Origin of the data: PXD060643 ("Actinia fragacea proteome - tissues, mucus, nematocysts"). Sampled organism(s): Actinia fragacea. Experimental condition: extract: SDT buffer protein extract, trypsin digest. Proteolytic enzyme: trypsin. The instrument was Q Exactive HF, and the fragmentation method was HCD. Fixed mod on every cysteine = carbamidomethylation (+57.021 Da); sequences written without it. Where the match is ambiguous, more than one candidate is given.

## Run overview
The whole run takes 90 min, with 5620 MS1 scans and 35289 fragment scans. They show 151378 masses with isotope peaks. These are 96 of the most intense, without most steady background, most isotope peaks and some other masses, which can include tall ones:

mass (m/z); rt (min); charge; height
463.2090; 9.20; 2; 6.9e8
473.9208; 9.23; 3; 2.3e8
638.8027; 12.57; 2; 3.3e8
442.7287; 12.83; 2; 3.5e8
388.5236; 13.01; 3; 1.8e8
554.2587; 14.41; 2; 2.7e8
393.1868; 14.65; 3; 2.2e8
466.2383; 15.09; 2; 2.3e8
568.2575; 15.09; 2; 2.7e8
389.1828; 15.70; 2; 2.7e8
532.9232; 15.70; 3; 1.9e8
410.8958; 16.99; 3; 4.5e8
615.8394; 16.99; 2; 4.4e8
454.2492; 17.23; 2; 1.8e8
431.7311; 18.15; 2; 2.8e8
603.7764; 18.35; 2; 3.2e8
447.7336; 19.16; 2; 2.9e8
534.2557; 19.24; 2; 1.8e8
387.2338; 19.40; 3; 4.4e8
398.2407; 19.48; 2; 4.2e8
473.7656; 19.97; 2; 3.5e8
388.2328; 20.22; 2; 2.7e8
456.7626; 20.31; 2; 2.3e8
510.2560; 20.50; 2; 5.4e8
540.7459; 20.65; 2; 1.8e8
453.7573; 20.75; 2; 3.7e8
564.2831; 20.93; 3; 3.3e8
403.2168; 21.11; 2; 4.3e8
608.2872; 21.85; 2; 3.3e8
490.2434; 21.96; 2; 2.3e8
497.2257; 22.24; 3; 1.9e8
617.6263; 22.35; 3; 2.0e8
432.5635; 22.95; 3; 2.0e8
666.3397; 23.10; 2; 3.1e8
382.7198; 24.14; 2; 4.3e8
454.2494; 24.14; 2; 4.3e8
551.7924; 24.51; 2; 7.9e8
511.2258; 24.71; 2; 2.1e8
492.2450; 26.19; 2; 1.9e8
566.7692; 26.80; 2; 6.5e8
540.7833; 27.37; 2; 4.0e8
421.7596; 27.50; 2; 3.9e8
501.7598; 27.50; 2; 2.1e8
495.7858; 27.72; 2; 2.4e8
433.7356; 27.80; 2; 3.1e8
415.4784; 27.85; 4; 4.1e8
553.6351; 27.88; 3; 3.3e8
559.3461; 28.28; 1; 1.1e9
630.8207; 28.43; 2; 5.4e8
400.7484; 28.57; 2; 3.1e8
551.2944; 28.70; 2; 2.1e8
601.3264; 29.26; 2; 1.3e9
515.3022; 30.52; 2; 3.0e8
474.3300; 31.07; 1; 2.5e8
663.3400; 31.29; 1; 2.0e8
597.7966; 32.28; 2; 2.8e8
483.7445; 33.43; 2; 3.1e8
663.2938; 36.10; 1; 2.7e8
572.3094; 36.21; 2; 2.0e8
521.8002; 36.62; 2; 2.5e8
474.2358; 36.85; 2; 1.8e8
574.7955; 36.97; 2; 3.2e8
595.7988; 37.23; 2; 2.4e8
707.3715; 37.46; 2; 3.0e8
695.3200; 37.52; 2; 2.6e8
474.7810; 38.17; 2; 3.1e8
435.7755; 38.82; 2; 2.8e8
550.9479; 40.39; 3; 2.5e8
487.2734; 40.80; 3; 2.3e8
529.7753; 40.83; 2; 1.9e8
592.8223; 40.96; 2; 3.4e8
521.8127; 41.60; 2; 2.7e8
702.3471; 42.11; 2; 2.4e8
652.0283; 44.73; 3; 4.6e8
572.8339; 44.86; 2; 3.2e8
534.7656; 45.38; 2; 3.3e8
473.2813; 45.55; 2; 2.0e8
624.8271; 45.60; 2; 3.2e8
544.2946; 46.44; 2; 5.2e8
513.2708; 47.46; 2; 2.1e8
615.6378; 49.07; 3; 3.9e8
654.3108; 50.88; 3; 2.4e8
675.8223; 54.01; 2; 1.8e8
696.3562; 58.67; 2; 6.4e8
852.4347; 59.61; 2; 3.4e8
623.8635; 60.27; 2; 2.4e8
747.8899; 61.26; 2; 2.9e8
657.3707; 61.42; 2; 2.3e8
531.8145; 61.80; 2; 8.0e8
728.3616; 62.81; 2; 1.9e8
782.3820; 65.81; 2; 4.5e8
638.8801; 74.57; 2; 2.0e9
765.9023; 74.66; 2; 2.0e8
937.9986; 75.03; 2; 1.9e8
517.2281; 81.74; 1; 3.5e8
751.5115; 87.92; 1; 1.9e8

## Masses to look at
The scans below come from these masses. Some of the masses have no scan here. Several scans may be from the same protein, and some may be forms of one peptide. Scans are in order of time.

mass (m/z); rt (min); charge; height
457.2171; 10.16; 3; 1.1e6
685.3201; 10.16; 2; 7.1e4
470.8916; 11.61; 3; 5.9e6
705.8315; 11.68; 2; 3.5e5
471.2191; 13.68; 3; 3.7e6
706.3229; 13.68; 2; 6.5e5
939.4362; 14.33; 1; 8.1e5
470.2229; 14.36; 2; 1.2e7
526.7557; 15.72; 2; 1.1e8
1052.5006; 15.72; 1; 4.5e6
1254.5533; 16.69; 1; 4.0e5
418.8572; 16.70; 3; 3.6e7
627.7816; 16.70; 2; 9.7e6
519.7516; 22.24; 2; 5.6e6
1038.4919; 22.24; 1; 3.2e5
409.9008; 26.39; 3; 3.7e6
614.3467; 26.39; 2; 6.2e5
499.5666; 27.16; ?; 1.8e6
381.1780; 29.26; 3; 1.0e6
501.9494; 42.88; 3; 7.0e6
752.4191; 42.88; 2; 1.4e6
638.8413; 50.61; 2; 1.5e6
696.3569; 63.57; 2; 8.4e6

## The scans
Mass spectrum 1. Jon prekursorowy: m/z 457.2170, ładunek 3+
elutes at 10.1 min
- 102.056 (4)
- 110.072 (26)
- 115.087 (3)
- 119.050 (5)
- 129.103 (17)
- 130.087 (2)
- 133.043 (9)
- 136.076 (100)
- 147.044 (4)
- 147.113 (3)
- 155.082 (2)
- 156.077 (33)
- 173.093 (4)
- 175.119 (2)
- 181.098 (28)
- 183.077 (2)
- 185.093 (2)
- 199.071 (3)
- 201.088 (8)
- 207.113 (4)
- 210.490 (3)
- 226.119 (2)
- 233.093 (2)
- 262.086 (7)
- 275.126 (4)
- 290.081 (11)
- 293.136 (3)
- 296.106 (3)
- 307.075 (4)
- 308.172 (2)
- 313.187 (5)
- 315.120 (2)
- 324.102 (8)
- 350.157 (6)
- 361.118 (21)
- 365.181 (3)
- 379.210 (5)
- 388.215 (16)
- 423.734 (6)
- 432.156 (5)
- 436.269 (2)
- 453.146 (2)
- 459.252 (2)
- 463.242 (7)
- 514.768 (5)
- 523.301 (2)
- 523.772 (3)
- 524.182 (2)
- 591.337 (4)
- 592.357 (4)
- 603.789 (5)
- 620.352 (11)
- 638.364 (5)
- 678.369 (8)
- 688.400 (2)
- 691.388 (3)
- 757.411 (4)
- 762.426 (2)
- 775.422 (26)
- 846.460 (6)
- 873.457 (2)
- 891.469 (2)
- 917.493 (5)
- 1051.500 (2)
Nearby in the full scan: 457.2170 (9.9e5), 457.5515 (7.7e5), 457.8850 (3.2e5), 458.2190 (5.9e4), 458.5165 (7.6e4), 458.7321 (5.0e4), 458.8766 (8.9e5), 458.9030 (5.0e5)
Peak identities: immonium E 102.056 | immonium H 110.072 | immonium C(cam) 133.043 | immonium Y 136.076 | y1 156.077 | int. EA-CO 173.093 | int. EA-H2O 183.077 | int. PS 185.093 | int. EA 201.088 | int. CE-CO 262.086 | y2-H2O 275.126 | int. CE 290.081 | y2 293.136 | a2 296.106 | int. LGH 308.172 | int. PSK 313.187 | b2 324.102 | y3 350.157 | int. CEA 361.118 | y7-H2O^2 379.210 | y7^2 388.215 | y8^2 423.734 | int. CEAA 432.156 | int. KLGH 436.269 | b3 453.146 | y9^2 459.252 | y4 463.242 | y10-H2O^2 514.768 | y10^2 523.772 | b4 524.182 | y5 591.337 | y11^2 603.789 | int. PSKLGH 620.352 | y6 678.369 | y7-H2O 757.411 | y7 775.422 | y8 846.460 | y9 917.493
Top candidate: YCEAAPSKLGHH
ID confidence: 0.99
From: GFP-like non-fluorescent chromoprotein FP595 (LOC116287602, A0A6P8H3W9, Actinia tenebrosa)

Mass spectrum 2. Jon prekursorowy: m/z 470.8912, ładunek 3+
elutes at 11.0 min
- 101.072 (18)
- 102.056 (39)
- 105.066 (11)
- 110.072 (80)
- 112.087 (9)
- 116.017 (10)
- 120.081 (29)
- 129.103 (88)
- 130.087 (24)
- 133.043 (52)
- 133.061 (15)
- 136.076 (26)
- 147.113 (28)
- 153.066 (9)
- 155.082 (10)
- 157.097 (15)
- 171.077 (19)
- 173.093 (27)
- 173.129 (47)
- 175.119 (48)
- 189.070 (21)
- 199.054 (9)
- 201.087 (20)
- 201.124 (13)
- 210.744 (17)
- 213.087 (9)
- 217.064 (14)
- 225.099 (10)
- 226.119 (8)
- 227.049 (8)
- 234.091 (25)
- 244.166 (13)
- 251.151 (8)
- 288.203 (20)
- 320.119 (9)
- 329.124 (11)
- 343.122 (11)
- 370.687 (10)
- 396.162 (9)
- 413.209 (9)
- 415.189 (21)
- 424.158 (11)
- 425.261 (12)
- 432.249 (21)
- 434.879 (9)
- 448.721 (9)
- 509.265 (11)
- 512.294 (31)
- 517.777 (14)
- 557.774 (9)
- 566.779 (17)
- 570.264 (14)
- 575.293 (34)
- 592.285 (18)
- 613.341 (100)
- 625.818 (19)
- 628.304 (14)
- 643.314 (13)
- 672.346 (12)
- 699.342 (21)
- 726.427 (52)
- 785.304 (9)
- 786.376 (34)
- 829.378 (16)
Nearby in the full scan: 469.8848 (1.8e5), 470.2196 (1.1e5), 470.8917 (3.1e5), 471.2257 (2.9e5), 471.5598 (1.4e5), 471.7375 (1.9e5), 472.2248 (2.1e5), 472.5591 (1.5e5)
Peak identities: immonium H 110.072 | immonium R-NH3 112.087 | a1 133.043 | y1 175.119 | a2 234.091 | y2 288.203 | b6^2 343.122 | int. DGNH 424.158 | y3 425.261 | y7^2 432.249 | y9-NH3^2 509.265 | y4 512.294 | y9^2 517.777 | y10-NH3^2 566.779 | y10^2 575.293 | y5 613.341 | y11^2 625.818 | y6 726.427
Top candidate: CTDGNHLTSHLR
ID confidence: 0.99
From: GFP-like non-fluorescent chromoprotein FP595 (LOC116287602, A0A6P8H3W9, Actinia tenebrosa)

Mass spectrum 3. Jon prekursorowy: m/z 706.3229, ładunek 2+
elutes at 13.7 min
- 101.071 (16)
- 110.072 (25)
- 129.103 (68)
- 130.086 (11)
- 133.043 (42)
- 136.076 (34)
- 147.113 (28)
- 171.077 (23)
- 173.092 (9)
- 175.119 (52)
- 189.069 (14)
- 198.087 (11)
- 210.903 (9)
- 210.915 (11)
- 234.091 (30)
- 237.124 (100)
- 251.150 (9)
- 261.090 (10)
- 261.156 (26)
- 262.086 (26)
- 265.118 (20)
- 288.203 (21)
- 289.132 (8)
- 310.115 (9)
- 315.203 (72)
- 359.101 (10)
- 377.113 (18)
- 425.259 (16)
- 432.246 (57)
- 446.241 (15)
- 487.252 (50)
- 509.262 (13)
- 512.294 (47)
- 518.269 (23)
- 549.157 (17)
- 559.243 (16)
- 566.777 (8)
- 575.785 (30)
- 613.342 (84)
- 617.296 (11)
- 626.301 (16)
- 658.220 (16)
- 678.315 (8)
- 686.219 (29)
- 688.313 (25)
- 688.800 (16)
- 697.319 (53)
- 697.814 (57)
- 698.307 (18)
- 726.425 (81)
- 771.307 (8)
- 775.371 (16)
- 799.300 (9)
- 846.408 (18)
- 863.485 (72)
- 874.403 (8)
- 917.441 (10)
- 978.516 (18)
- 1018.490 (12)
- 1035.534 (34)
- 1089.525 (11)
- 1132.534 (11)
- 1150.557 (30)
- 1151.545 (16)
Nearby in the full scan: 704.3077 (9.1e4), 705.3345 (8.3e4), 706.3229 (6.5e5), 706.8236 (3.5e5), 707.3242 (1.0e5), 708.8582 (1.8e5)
Compared with scan 2, the neutral mass is about 0.98 Da heavier. Recurring here: scan 2's y1, y2, y3, y4, y5, y6 and y7^2. Shifted by that mass, divided by the ion's charge: that scan's y9^2 to 518.269, y10^2 to 575.785, y11^2 to 626.301.
Peak identities: immonium H 110.072 | a1 133.043 | y1 175.119 | a2 234.091 | int. HL 251.150 | b2 262.086 | y2 288.203 | int. GN[Deamidated]H 310.115 | b3-H2O 359.101 | b3 377.113 | y3 425.259 | y7^2 432.246 | y9-H2O^2 509.262 | y4 512.294 | y9^2 518.269 | b5 549.157 | y10-H2O^2 566.777 | y10^2 575.785 | y5 613.342 | y11-H2O^2 617.296 | y11^2 626.301 | b6 686.219 | precursor-H2O^2 697.319 | precursor-NH3^2 697.814 | y6 726.425 | a7 771.307 | b7 799.300 | y7 863.485 | y8 978.516 | y9 1035.534 | y10 1150.557
Top candidate: CTDGN[Deamidated]HLTSHLR
ID confidence: 0.99
From: GFP-like non-fluorescent chromoprotein FP595 (LOC116287602, A0A6P8H3W9, Actinia tenebrosa)

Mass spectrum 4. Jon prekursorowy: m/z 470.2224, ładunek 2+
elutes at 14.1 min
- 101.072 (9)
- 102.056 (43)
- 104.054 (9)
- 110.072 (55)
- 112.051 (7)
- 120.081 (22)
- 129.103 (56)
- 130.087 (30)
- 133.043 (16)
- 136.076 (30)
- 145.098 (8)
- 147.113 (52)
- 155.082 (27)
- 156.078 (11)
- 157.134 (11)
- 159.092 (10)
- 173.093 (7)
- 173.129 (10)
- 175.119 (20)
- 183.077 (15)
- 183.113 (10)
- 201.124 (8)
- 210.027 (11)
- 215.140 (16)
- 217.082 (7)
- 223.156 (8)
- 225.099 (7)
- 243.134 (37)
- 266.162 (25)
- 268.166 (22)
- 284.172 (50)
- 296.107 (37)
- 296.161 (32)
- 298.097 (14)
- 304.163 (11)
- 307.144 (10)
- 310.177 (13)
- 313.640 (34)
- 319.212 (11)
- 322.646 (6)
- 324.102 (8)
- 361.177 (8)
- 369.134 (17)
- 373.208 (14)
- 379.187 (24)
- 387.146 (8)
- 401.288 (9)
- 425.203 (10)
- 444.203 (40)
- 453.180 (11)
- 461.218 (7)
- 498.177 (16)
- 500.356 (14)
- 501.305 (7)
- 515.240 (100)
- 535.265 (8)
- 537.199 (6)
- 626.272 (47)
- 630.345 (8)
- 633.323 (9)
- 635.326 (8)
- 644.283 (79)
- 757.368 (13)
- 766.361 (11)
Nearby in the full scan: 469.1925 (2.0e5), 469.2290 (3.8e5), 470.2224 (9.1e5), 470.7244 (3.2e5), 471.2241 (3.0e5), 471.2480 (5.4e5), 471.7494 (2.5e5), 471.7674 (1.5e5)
Peak identities: immonium Q 101.072 | immonium E 102.056 | immonium H 110.072 | y1-H2O 129.103 | y1-NH3 130.087 | immonium C(cam) 133.043 | y1 147.113 | a2 155.082 | b2 183.077 | int. LE-CO 215.140 | int. LE 243.134 | y2-H2O 266.162 | a3 268.166 | y2 284.172 | b3 296.161 | int. CH 298.097 | y5-H2O^2 313.640 | y5^2 322.646 | int. ACH 369.134 | y6^2 379.187 | b4 425.203 | y3 444.203 | precursor-H2O^2 461.218 | int. EACH 498.177 | y4 515.240 | y5-H2O 626.272 | y5 644.283 | y6 757.368
Top candidate: [Gln->pyro-Glu]-QALEACHK
ID confidence: 0.99
From: S-(hydroxymethyl)glutathione dehydrogenase (LOC116288230, A0A6P8HDZ0, Actinia tenebrosa)

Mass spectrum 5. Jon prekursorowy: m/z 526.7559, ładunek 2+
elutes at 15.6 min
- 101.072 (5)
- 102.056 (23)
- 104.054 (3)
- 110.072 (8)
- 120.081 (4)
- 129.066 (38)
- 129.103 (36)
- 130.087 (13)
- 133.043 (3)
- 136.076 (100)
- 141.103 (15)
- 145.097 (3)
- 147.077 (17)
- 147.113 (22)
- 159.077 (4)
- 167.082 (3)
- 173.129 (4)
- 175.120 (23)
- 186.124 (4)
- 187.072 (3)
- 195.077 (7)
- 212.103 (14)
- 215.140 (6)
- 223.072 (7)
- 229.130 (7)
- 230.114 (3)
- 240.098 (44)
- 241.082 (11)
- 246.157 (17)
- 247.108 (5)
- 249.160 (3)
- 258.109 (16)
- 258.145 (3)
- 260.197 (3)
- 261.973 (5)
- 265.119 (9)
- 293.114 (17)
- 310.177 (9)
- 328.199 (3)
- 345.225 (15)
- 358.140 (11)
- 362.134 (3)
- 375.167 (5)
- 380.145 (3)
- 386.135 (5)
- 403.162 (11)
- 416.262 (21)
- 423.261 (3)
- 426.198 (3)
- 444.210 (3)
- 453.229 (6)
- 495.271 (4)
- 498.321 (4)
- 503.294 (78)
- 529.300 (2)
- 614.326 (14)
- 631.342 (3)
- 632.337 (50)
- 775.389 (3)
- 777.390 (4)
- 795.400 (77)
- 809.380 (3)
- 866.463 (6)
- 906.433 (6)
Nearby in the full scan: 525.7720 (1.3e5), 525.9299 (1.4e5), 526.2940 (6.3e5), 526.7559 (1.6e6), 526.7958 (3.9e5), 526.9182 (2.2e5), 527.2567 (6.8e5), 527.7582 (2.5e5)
Peak identities: immonium Q 101.072 | a1 102.056 | immonium Y 136.076 | int. SA 159.077 | y1 175.120 | y2-NH3 229.130 | a2 230.114 | b2-H2O 240.098 | b2-NH3 241.082 | y2 246.157 | b2 258.109 | int. SAV 258.145 | int. YE-CO 265.119 | int. YE 293.114 | y3-NH3 328.199 | y3 345.225 | int. YES-H2O 362.134 | int. YES 380.145 | b3-H2O 403.162 | y4 416.262 | y8-H2O^2 453.229 | y5 503.294 | y6-H2O 614.326 | y6 632.337 | y7-H2O 777.390 | y7 795.400 | y8-NH3 906.433
Top candidate: EQYESAVAR
ID confidence: 0.99
From: GFP-like non-fluorescent chromoprotein FP595 (LOC116287602, A0A6P8H3W9, Actinia tenebrosa)

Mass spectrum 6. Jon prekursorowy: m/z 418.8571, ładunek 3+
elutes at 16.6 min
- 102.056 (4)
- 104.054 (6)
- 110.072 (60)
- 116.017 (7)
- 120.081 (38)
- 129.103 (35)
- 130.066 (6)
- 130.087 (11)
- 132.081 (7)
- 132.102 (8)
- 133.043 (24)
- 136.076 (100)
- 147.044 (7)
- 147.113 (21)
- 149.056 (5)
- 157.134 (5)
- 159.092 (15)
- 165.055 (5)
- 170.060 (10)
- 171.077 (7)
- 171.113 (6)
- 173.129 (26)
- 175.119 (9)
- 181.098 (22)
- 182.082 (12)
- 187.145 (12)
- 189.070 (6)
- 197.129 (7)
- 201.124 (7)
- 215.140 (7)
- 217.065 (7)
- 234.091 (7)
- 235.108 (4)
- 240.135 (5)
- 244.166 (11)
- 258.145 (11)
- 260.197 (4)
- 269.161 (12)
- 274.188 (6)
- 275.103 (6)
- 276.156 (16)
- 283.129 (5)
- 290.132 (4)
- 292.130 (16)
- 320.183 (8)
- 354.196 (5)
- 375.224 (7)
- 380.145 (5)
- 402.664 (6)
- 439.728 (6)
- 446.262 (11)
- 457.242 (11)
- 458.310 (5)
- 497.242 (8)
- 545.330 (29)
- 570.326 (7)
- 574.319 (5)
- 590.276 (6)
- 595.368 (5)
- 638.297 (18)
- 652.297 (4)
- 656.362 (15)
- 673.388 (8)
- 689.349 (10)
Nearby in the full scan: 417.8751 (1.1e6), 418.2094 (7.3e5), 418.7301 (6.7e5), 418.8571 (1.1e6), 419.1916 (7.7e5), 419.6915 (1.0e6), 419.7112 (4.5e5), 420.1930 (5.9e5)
Compared with scan 2, this peptide measures about 156.10 Da lighter. Shifted by that mass, divided by the ion's charge: that scan's y2 to 132.102 (y1 here), y3 to 269.161 (y2 here), y5 to 457.242 (y4 here), y6 to 570.326 (y5 here), y7^2 to 354.196 (y6^2 here).
Peak identities: immonium H 110.072 | y1 132.102 | a1 133.043 | a2 234.091 | y2 269.161 | y6^2 354.196 | y8^2 439.728 | y4 457.242 | y9^2 497.242 | y5 570.326
Top candidate: CTDGNHLTSHL
ID confidence: 0.90
From: GFP-like non-fluorescent chromoprotein FP595 (LOC116287602, A0A6P8H3W9, Actinia tenebrosa)

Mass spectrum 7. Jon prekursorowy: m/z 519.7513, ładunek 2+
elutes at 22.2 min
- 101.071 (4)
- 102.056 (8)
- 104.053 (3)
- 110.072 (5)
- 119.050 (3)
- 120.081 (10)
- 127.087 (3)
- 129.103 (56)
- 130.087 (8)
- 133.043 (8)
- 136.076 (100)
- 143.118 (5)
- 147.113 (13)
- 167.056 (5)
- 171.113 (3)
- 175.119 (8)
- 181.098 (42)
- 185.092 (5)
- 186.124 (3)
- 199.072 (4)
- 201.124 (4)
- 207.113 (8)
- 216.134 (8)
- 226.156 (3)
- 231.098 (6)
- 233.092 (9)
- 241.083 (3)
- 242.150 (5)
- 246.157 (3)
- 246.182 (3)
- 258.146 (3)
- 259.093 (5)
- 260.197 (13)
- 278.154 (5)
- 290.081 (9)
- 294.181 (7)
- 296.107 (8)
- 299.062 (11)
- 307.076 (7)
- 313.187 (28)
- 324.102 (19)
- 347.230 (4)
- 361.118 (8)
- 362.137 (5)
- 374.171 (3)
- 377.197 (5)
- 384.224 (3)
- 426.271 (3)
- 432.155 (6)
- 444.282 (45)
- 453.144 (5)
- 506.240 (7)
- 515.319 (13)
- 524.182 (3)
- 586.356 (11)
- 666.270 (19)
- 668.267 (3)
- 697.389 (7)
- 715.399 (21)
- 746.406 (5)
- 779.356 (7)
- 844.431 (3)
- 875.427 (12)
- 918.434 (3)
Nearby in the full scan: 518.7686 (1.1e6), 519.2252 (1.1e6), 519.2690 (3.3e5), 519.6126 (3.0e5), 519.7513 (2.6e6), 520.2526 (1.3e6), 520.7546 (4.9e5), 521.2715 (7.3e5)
Against scan 1, this peptide measures about 331.14 Da lighter. Recurring here: scan 1's b2, b3 and b4. Moved by the same mass: scan 1's y5 to 260.197 (y2 here), y6 to 347.230 (y3 here), y7 to 444.282 (y4 here), y8 to 515.319 (y5 here), y9 to 586.356 (y6 here).
Peak identities: immonium E 102.056 | immonium C(cam) 133.043 | immonium Y 136.076 | y2 260.197 | a2 296.107 | int. PSK 313.187 | b2 324.102 | y3 347.230 | int. CEA 361.118 | int. APSK 384.224 | y4-H2O 426.271 | int. CEAA 432.155 | y4 444.282 | b3 453.144 | y5 515.319 | b4 524.182 | y6 586.356 | y7-H2O 697.389 | y7 715.399 | y8 875.427
Top candidate: YCEAAPSKL
ID confidence: 0.99
From: GFP-like non-fluorescent chromoprotein FP595 (LOC116287602, A0A6P8H3W9, Actinia tenebrosa)

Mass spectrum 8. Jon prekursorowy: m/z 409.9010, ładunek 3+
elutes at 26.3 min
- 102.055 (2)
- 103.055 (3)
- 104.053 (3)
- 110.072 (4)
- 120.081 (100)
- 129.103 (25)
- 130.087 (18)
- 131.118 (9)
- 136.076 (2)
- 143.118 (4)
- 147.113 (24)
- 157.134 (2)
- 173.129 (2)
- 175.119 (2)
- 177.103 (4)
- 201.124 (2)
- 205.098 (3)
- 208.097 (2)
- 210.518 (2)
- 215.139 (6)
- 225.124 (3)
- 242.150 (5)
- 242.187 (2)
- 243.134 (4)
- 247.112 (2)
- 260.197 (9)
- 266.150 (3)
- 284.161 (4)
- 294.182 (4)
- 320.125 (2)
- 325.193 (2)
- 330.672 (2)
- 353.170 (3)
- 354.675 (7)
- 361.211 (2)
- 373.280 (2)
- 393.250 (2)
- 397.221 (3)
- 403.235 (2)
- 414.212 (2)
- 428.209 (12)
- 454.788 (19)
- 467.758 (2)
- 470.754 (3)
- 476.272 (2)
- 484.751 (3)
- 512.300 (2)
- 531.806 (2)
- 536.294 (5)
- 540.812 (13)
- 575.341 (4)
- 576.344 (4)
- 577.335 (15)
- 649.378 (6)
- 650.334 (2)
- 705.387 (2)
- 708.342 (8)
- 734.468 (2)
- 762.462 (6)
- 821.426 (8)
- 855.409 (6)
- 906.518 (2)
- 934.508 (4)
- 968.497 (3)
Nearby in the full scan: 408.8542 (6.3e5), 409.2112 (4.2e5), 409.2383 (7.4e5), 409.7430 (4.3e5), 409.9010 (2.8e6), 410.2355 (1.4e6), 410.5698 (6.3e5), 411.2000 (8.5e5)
Peak identities: immonium E 102.055 | immonium H 110.072 | immonium F 120.081 | y1-H2O 129.103 | y1-NH3 130.087 | y1 147.113 | a2 177.103 | b2 205.098 | int. IE-CO 215.139 | int. IE-H2O 225.124 | y2-H2O 242.187 | int. IE 243.134 | y2 260.197 | b3 320.125 | y3 373.280 | b7^2 428.209 | y7^2 454.788 | b8^2 484.751 | y8^2 512.300 | y9-H2O^2 531.806 | int. HRIE 536.294 | y9^2 540.812 | b7 855.409 | b8 968.497
Top candidate: FGDHRIEILK
ID confidence: 0.99
From: GFP-like non-fluorescent chromoprotein FP595 (LOC116287602, A0A6P8H3W9, Actinia tenebrosa)

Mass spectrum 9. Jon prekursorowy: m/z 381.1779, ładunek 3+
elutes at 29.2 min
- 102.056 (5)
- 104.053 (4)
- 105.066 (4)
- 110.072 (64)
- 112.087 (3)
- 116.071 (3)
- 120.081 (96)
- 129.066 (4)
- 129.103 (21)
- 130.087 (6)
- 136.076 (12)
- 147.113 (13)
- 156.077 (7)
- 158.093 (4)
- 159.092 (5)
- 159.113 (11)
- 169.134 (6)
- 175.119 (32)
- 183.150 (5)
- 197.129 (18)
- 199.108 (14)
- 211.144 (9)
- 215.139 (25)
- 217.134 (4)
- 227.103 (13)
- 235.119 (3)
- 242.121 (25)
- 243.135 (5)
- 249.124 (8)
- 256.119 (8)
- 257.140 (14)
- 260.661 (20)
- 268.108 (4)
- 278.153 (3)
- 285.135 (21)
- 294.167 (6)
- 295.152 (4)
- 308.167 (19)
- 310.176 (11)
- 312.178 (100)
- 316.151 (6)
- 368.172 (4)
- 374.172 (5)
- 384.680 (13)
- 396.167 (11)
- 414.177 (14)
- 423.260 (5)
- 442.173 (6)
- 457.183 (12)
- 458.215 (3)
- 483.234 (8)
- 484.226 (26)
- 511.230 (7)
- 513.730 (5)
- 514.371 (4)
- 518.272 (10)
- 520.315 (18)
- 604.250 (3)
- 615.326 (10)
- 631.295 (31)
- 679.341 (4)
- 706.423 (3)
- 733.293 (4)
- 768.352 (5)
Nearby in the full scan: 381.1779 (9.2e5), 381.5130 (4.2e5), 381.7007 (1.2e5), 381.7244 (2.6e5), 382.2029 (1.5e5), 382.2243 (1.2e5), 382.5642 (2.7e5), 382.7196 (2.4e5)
Peak identities: immonium E 102.056 | immonium H 110.072 | immonium R-NH3 112.087 | immonium F 120.081 | y1-NH3 158.093 | y1 175.119 | a2 199.108 | b2 227.103 | b4^2 256.119 | int. FH-CO 257.140 | int. FH 285.135 | y2-H2O 294.167 | y2-NH3 295.152 | y2 312.178 | y5^2 316.151 | b3 374.172 | y6^2 384.680 | int. EFH-H2O 396.167 | int. EFH 414.177 | int. HFGD 457.183 | y7^2 458.215 | a4 483.234 | y4 484.226 | b4 511.230 | y8-H2O^2 513.730 | y5 631.295 | y6 768.352
Top candidate: PEFHFGDHR
ID confidence: 0.99
From: GFP-like non-fluorescent chromoprotein FP595 (LOC116287602, A0A6P8H3W9, Actinia tenebrosa)

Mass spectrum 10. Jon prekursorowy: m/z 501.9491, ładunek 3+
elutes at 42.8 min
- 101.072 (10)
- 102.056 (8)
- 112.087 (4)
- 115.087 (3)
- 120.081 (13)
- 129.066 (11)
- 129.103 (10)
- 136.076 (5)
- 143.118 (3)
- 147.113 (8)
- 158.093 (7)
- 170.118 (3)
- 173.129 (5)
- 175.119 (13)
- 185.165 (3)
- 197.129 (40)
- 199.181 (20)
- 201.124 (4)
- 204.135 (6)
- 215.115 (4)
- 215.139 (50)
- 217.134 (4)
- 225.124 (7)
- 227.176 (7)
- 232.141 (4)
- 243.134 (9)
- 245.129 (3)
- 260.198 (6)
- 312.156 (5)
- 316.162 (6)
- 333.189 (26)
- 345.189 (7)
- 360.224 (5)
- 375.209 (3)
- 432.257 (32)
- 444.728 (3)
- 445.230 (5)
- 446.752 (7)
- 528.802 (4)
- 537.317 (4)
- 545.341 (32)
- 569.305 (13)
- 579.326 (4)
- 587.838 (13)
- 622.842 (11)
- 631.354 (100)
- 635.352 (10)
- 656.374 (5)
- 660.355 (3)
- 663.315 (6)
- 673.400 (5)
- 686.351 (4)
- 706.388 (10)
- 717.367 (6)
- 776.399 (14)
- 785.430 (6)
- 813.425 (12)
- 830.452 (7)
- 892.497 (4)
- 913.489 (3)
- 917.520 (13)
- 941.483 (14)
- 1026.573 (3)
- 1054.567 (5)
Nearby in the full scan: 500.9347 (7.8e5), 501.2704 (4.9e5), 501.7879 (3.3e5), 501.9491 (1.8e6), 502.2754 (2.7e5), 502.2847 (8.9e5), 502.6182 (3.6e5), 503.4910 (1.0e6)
Peak identities: immonium Q 101.072 | a1 102.056 | immonium R-NH3 112.087 | immonium F 120.081 | y1-NH3 158.093 | int. IS-CO 173.129 | y1 175.119 | int. IS 201.124 | y2-NH3 215.115 | a2 215.139 | int. PF-CO 217.134 | b2-H2O 225.124 | y2 232.141 | b2 243.134 | int. PF 245.129 | b3-H2O 312.156 | y3-NH3 316.162 | y3 333.189 | int. STR 345.189 | y4 432.257 | y9-NH3^2 528.802 | y9^2 537.317 | y5 545.341 | b5-H2O 569.305 | y10-NH3^2 579.326 | y10^2 587.838 | y11-NH3^2 622.842 | y11^2 631.354 | y6-NH3 656.374 | y6 673.400 | b7-H2O 813.425 | y8 917.520 | b8-H2O 941.483 | b9-H2O 1054.567
Top candidate: EISTRPFQLVTGR
ID confidence: 0.99
From: S-(hydroxymethyl)glutathione dehydrogenase (LOC116288230, A0A6P8HDZ0, Actinia tenebrosa)

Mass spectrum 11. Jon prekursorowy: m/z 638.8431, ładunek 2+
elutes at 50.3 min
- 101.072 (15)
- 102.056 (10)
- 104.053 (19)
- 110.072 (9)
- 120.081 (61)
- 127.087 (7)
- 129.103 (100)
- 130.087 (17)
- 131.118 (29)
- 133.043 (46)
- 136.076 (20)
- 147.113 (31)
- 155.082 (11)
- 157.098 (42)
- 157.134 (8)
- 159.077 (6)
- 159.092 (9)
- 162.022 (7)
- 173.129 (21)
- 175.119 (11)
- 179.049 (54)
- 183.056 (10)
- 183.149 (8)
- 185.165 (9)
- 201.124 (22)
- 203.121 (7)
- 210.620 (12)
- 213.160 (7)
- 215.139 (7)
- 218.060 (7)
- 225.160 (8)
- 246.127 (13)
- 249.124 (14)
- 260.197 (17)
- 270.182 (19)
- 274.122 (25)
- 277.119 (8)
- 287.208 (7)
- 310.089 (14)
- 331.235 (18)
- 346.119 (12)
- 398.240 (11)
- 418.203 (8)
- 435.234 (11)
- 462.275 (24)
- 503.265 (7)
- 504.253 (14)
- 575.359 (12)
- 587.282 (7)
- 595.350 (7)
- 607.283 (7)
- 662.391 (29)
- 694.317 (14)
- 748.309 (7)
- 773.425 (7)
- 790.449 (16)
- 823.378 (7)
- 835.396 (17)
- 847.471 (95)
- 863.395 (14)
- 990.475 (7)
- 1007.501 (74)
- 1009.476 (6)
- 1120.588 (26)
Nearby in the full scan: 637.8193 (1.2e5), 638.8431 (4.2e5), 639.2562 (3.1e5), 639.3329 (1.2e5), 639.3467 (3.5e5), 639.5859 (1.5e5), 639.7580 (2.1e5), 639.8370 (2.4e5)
Peak identities: immonium Q 101.072 | immonium M 104.053 | a2 129.103 | y1-NH3 130.087 | immonium C(cam) 133.043 | y1 147.113 | b2 157.098 | int. SL-CO 173.129 | int. VL-CO 185.165 | int. SL 201.124 | int. VL 213.160 | int. CG 218.060 | int. LC-CO 246.127 | y2 260.197 | b3 270.182 | int. LC 274.122 | y3 331.235 | int. CGQ 346.119 | y4 462.275 | y9^2 504.253 | y5 575.359 | y6 662.391 | y7-NH3 773.425 | y7 790.449 | y8 847.471 | y9-NH3 990.475 | y9 1007.501 | y10 1120.588
Top candidate: GVLCGQSLMALK
ID confidence: 0.99
From: GFP-like non-fluorescent chromoprotein FP595 (LOC116287602, A0A6P8H3W9, Actinia tenebrosa)

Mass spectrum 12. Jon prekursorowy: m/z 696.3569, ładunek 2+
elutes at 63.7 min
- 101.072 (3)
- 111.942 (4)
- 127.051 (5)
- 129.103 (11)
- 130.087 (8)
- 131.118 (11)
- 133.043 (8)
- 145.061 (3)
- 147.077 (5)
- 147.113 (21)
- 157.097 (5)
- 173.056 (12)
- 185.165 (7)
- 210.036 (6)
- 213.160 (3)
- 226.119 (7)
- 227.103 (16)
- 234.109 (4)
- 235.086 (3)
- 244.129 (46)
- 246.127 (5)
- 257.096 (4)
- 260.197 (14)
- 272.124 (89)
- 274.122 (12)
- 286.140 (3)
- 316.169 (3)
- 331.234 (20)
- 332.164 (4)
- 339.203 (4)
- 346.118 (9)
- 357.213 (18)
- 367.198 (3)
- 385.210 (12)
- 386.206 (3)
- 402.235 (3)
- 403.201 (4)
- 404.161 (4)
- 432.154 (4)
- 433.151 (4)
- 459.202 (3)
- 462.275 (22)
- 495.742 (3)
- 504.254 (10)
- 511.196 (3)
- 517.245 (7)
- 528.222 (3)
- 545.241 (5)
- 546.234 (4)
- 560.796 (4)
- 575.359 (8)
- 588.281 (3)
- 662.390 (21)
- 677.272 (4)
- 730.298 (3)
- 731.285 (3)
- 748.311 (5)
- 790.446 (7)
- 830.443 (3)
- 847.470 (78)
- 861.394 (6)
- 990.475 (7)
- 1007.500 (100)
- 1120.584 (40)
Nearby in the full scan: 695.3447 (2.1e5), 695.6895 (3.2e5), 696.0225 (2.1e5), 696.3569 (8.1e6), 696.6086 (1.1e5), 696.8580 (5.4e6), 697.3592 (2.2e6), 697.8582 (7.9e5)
Against scan 11, this peptide measures about 115.03 Da heavier. Shared peaks include that scan's y4, y5, y6, y7, y8, y9, y9^2 and y10. Moved by the same mass: that scan's b2 to 272.124 (b3 here), b3 to 385.210 (b4 here).
Peak identities: immonium Q 101.072 | y1-H2O 129.103 | y1-NH3 130.087 | immonium C(cam) 133.043 | a2 145.061 | y1 147.113 | int. GV 157.097 | b2 173.056 | int. VL-CO 185.165 | int. VL 213.160 | a3 244.129 | int. LC-CO 246.127 | y2 260.197 | b3 272.124 | int. LC 274.122 | int. LMA 316.169 | y3 331.234 | int. SLM 332.164 | int. CGQ 346.118 | a4 357.213 | b4-H2O 367.198 | b4 385.210 | int. GQSL 386.206 | int. SLMA 403.201 | int. CGQS 433.151 | int. LCGQ 459.202 | y4 462.275 | y9-NH3^2 495.742 | y9^2 504.254 | a5 517.245 | b5 545.241 | y10^2 560.796 | y5 575.359 | y6 662.390 | y7 790.446 | y8-NH3 830.443 | y8 847.470 | y9-NH3 990.475 | y9 1007.500 | y10 1120.584
Top candidate: DGVLCGQSLMALK
ID confidence: 0.99
From: GFP-like non-fluorescent chromoprotein FP595 (LOC116287602, A0A6P8H3W9, Actinia tenebrosa)

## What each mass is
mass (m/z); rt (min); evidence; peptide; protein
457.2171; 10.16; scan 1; YCEAAPSKLGHH; GFP-like non-fluorescent chromoprotein FP595 (A0A6P8H3W9)
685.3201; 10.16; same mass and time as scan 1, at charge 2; YCEAAPSKLGHH; GFP-like non-fluorescent chromoprotein FP595 (A0A6P8H3W9)
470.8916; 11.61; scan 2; CTDGNHLTSHLR; GFP-like non-fluorescent chromoprotein FP595 (A0A6P8H3W9)
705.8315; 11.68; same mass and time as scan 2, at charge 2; CTDGNHLTSHLR; GFP-like non-fluorescent chromoprotein FP595 (A0A6P8H3W9)
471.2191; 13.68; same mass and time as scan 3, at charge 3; CTDGN[Deamidated]HLTSHLR; GFP-like non-fluorescent chromoprotein FP595 (A0A6P8H3W9)
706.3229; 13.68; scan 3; CTDGN[Deamidated]HLTSHLR; GFP-like non-fluorescent chromoprotein FP595 (A0A6P8H3W9)
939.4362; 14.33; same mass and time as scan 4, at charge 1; [Gln->pyro-Glu]-QALEACHK; S-(hydroxymethyl)glutathione dehydrogenase (A0A6P8HDZ0)
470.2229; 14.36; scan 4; [Gln->pyro-Glu]-QALEACHK; S-(hydroxymethyl)glutathione dehydrogenase (A0A6P8HDZ0)
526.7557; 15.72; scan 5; EQYESAVAR; GFP-like non-fluorescent chromoprotein FP595 (A0A6P8H3W9)
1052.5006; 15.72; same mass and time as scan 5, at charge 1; EQYESAVAR; GFP-like non-fluorescent chromoprotein FP595 (A0A6P8H3W9)
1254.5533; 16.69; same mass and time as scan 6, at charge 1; CTDGNHLTSHL; GFP-like non-fluorescent chromoprotein FP595 (A0A6P8H3W9)
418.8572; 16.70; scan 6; CTDGNHLTSHL; GFP-like non-fluorescent chromoprotein FP595 (A0A6P8H3W9)
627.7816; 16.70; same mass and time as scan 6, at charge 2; CTDGNHLTSHL; GFP-like non-fluorescent chromoprotein FP595 (A0A6P8H3W9)
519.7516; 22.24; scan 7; YCEAAPSKL; GFP-like non-fluorescent chromoprotein FP595 (A0A6P8H3W9)
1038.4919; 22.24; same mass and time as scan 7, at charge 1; YCEAAPSKL; GFP-like non-fluorescent chromoprotein FP595 (A0A6P8H3W9)
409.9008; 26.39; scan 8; FGDHRIEILK; GFP-like non-fluorescent chromoprotein FP595 (A0A6P8H3W9)
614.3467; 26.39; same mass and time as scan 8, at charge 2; FGDHRIEILK; GFP-like non-fluorescent chromoprotein FP595 (A0A6P8H3W9)
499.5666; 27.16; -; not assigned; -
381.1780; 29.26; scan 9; PEFHFGDHR; GFP-like non-fluorescent chromoprotein FP595 (A0A6P8H3W9)
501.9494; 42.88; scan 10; EISTRPFQLVTGR; S-(hydroxymethyl)glutathione dehydrogenase (A0A6P8HDZ0)
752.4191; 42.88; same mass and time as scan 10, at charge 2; EISTRPFQLVTGR; S-(hydroxymethyl)glutathione dehydrogenase (A0A6P8HDZ0)
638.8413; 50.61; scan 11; GVLCGQSLMALK; GFP-like non-fluorescent chromoprotein FP595 (A0A6P8H3W9)
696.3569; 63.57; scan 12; DGVLCGQSLMALK; GFP-like non-fluorescent chromoprotein FP595 (A0A6P8H3W9)

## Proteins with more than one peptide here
- Scans 1, 2, 3, 5, 6, 7, 8, 9, 11 and 12: 9 peptides of GFP-like non-fluorescent chromoprotein FP595 (LOC116287602, A0A6P8H3W9, Actinia tenebrosa). These scans cover residues 151-175, 190-203 and 211-231 of its 231 residues.
- Scans 4 and 10: 2 peptides of S-(hydroxymethyl)glutathione dehydrogenase (LOC116288230, A0A6P8HDZ0, Actinia tenebrosa). These scans cover residues 280-287 and 303-315 of its 377 residues.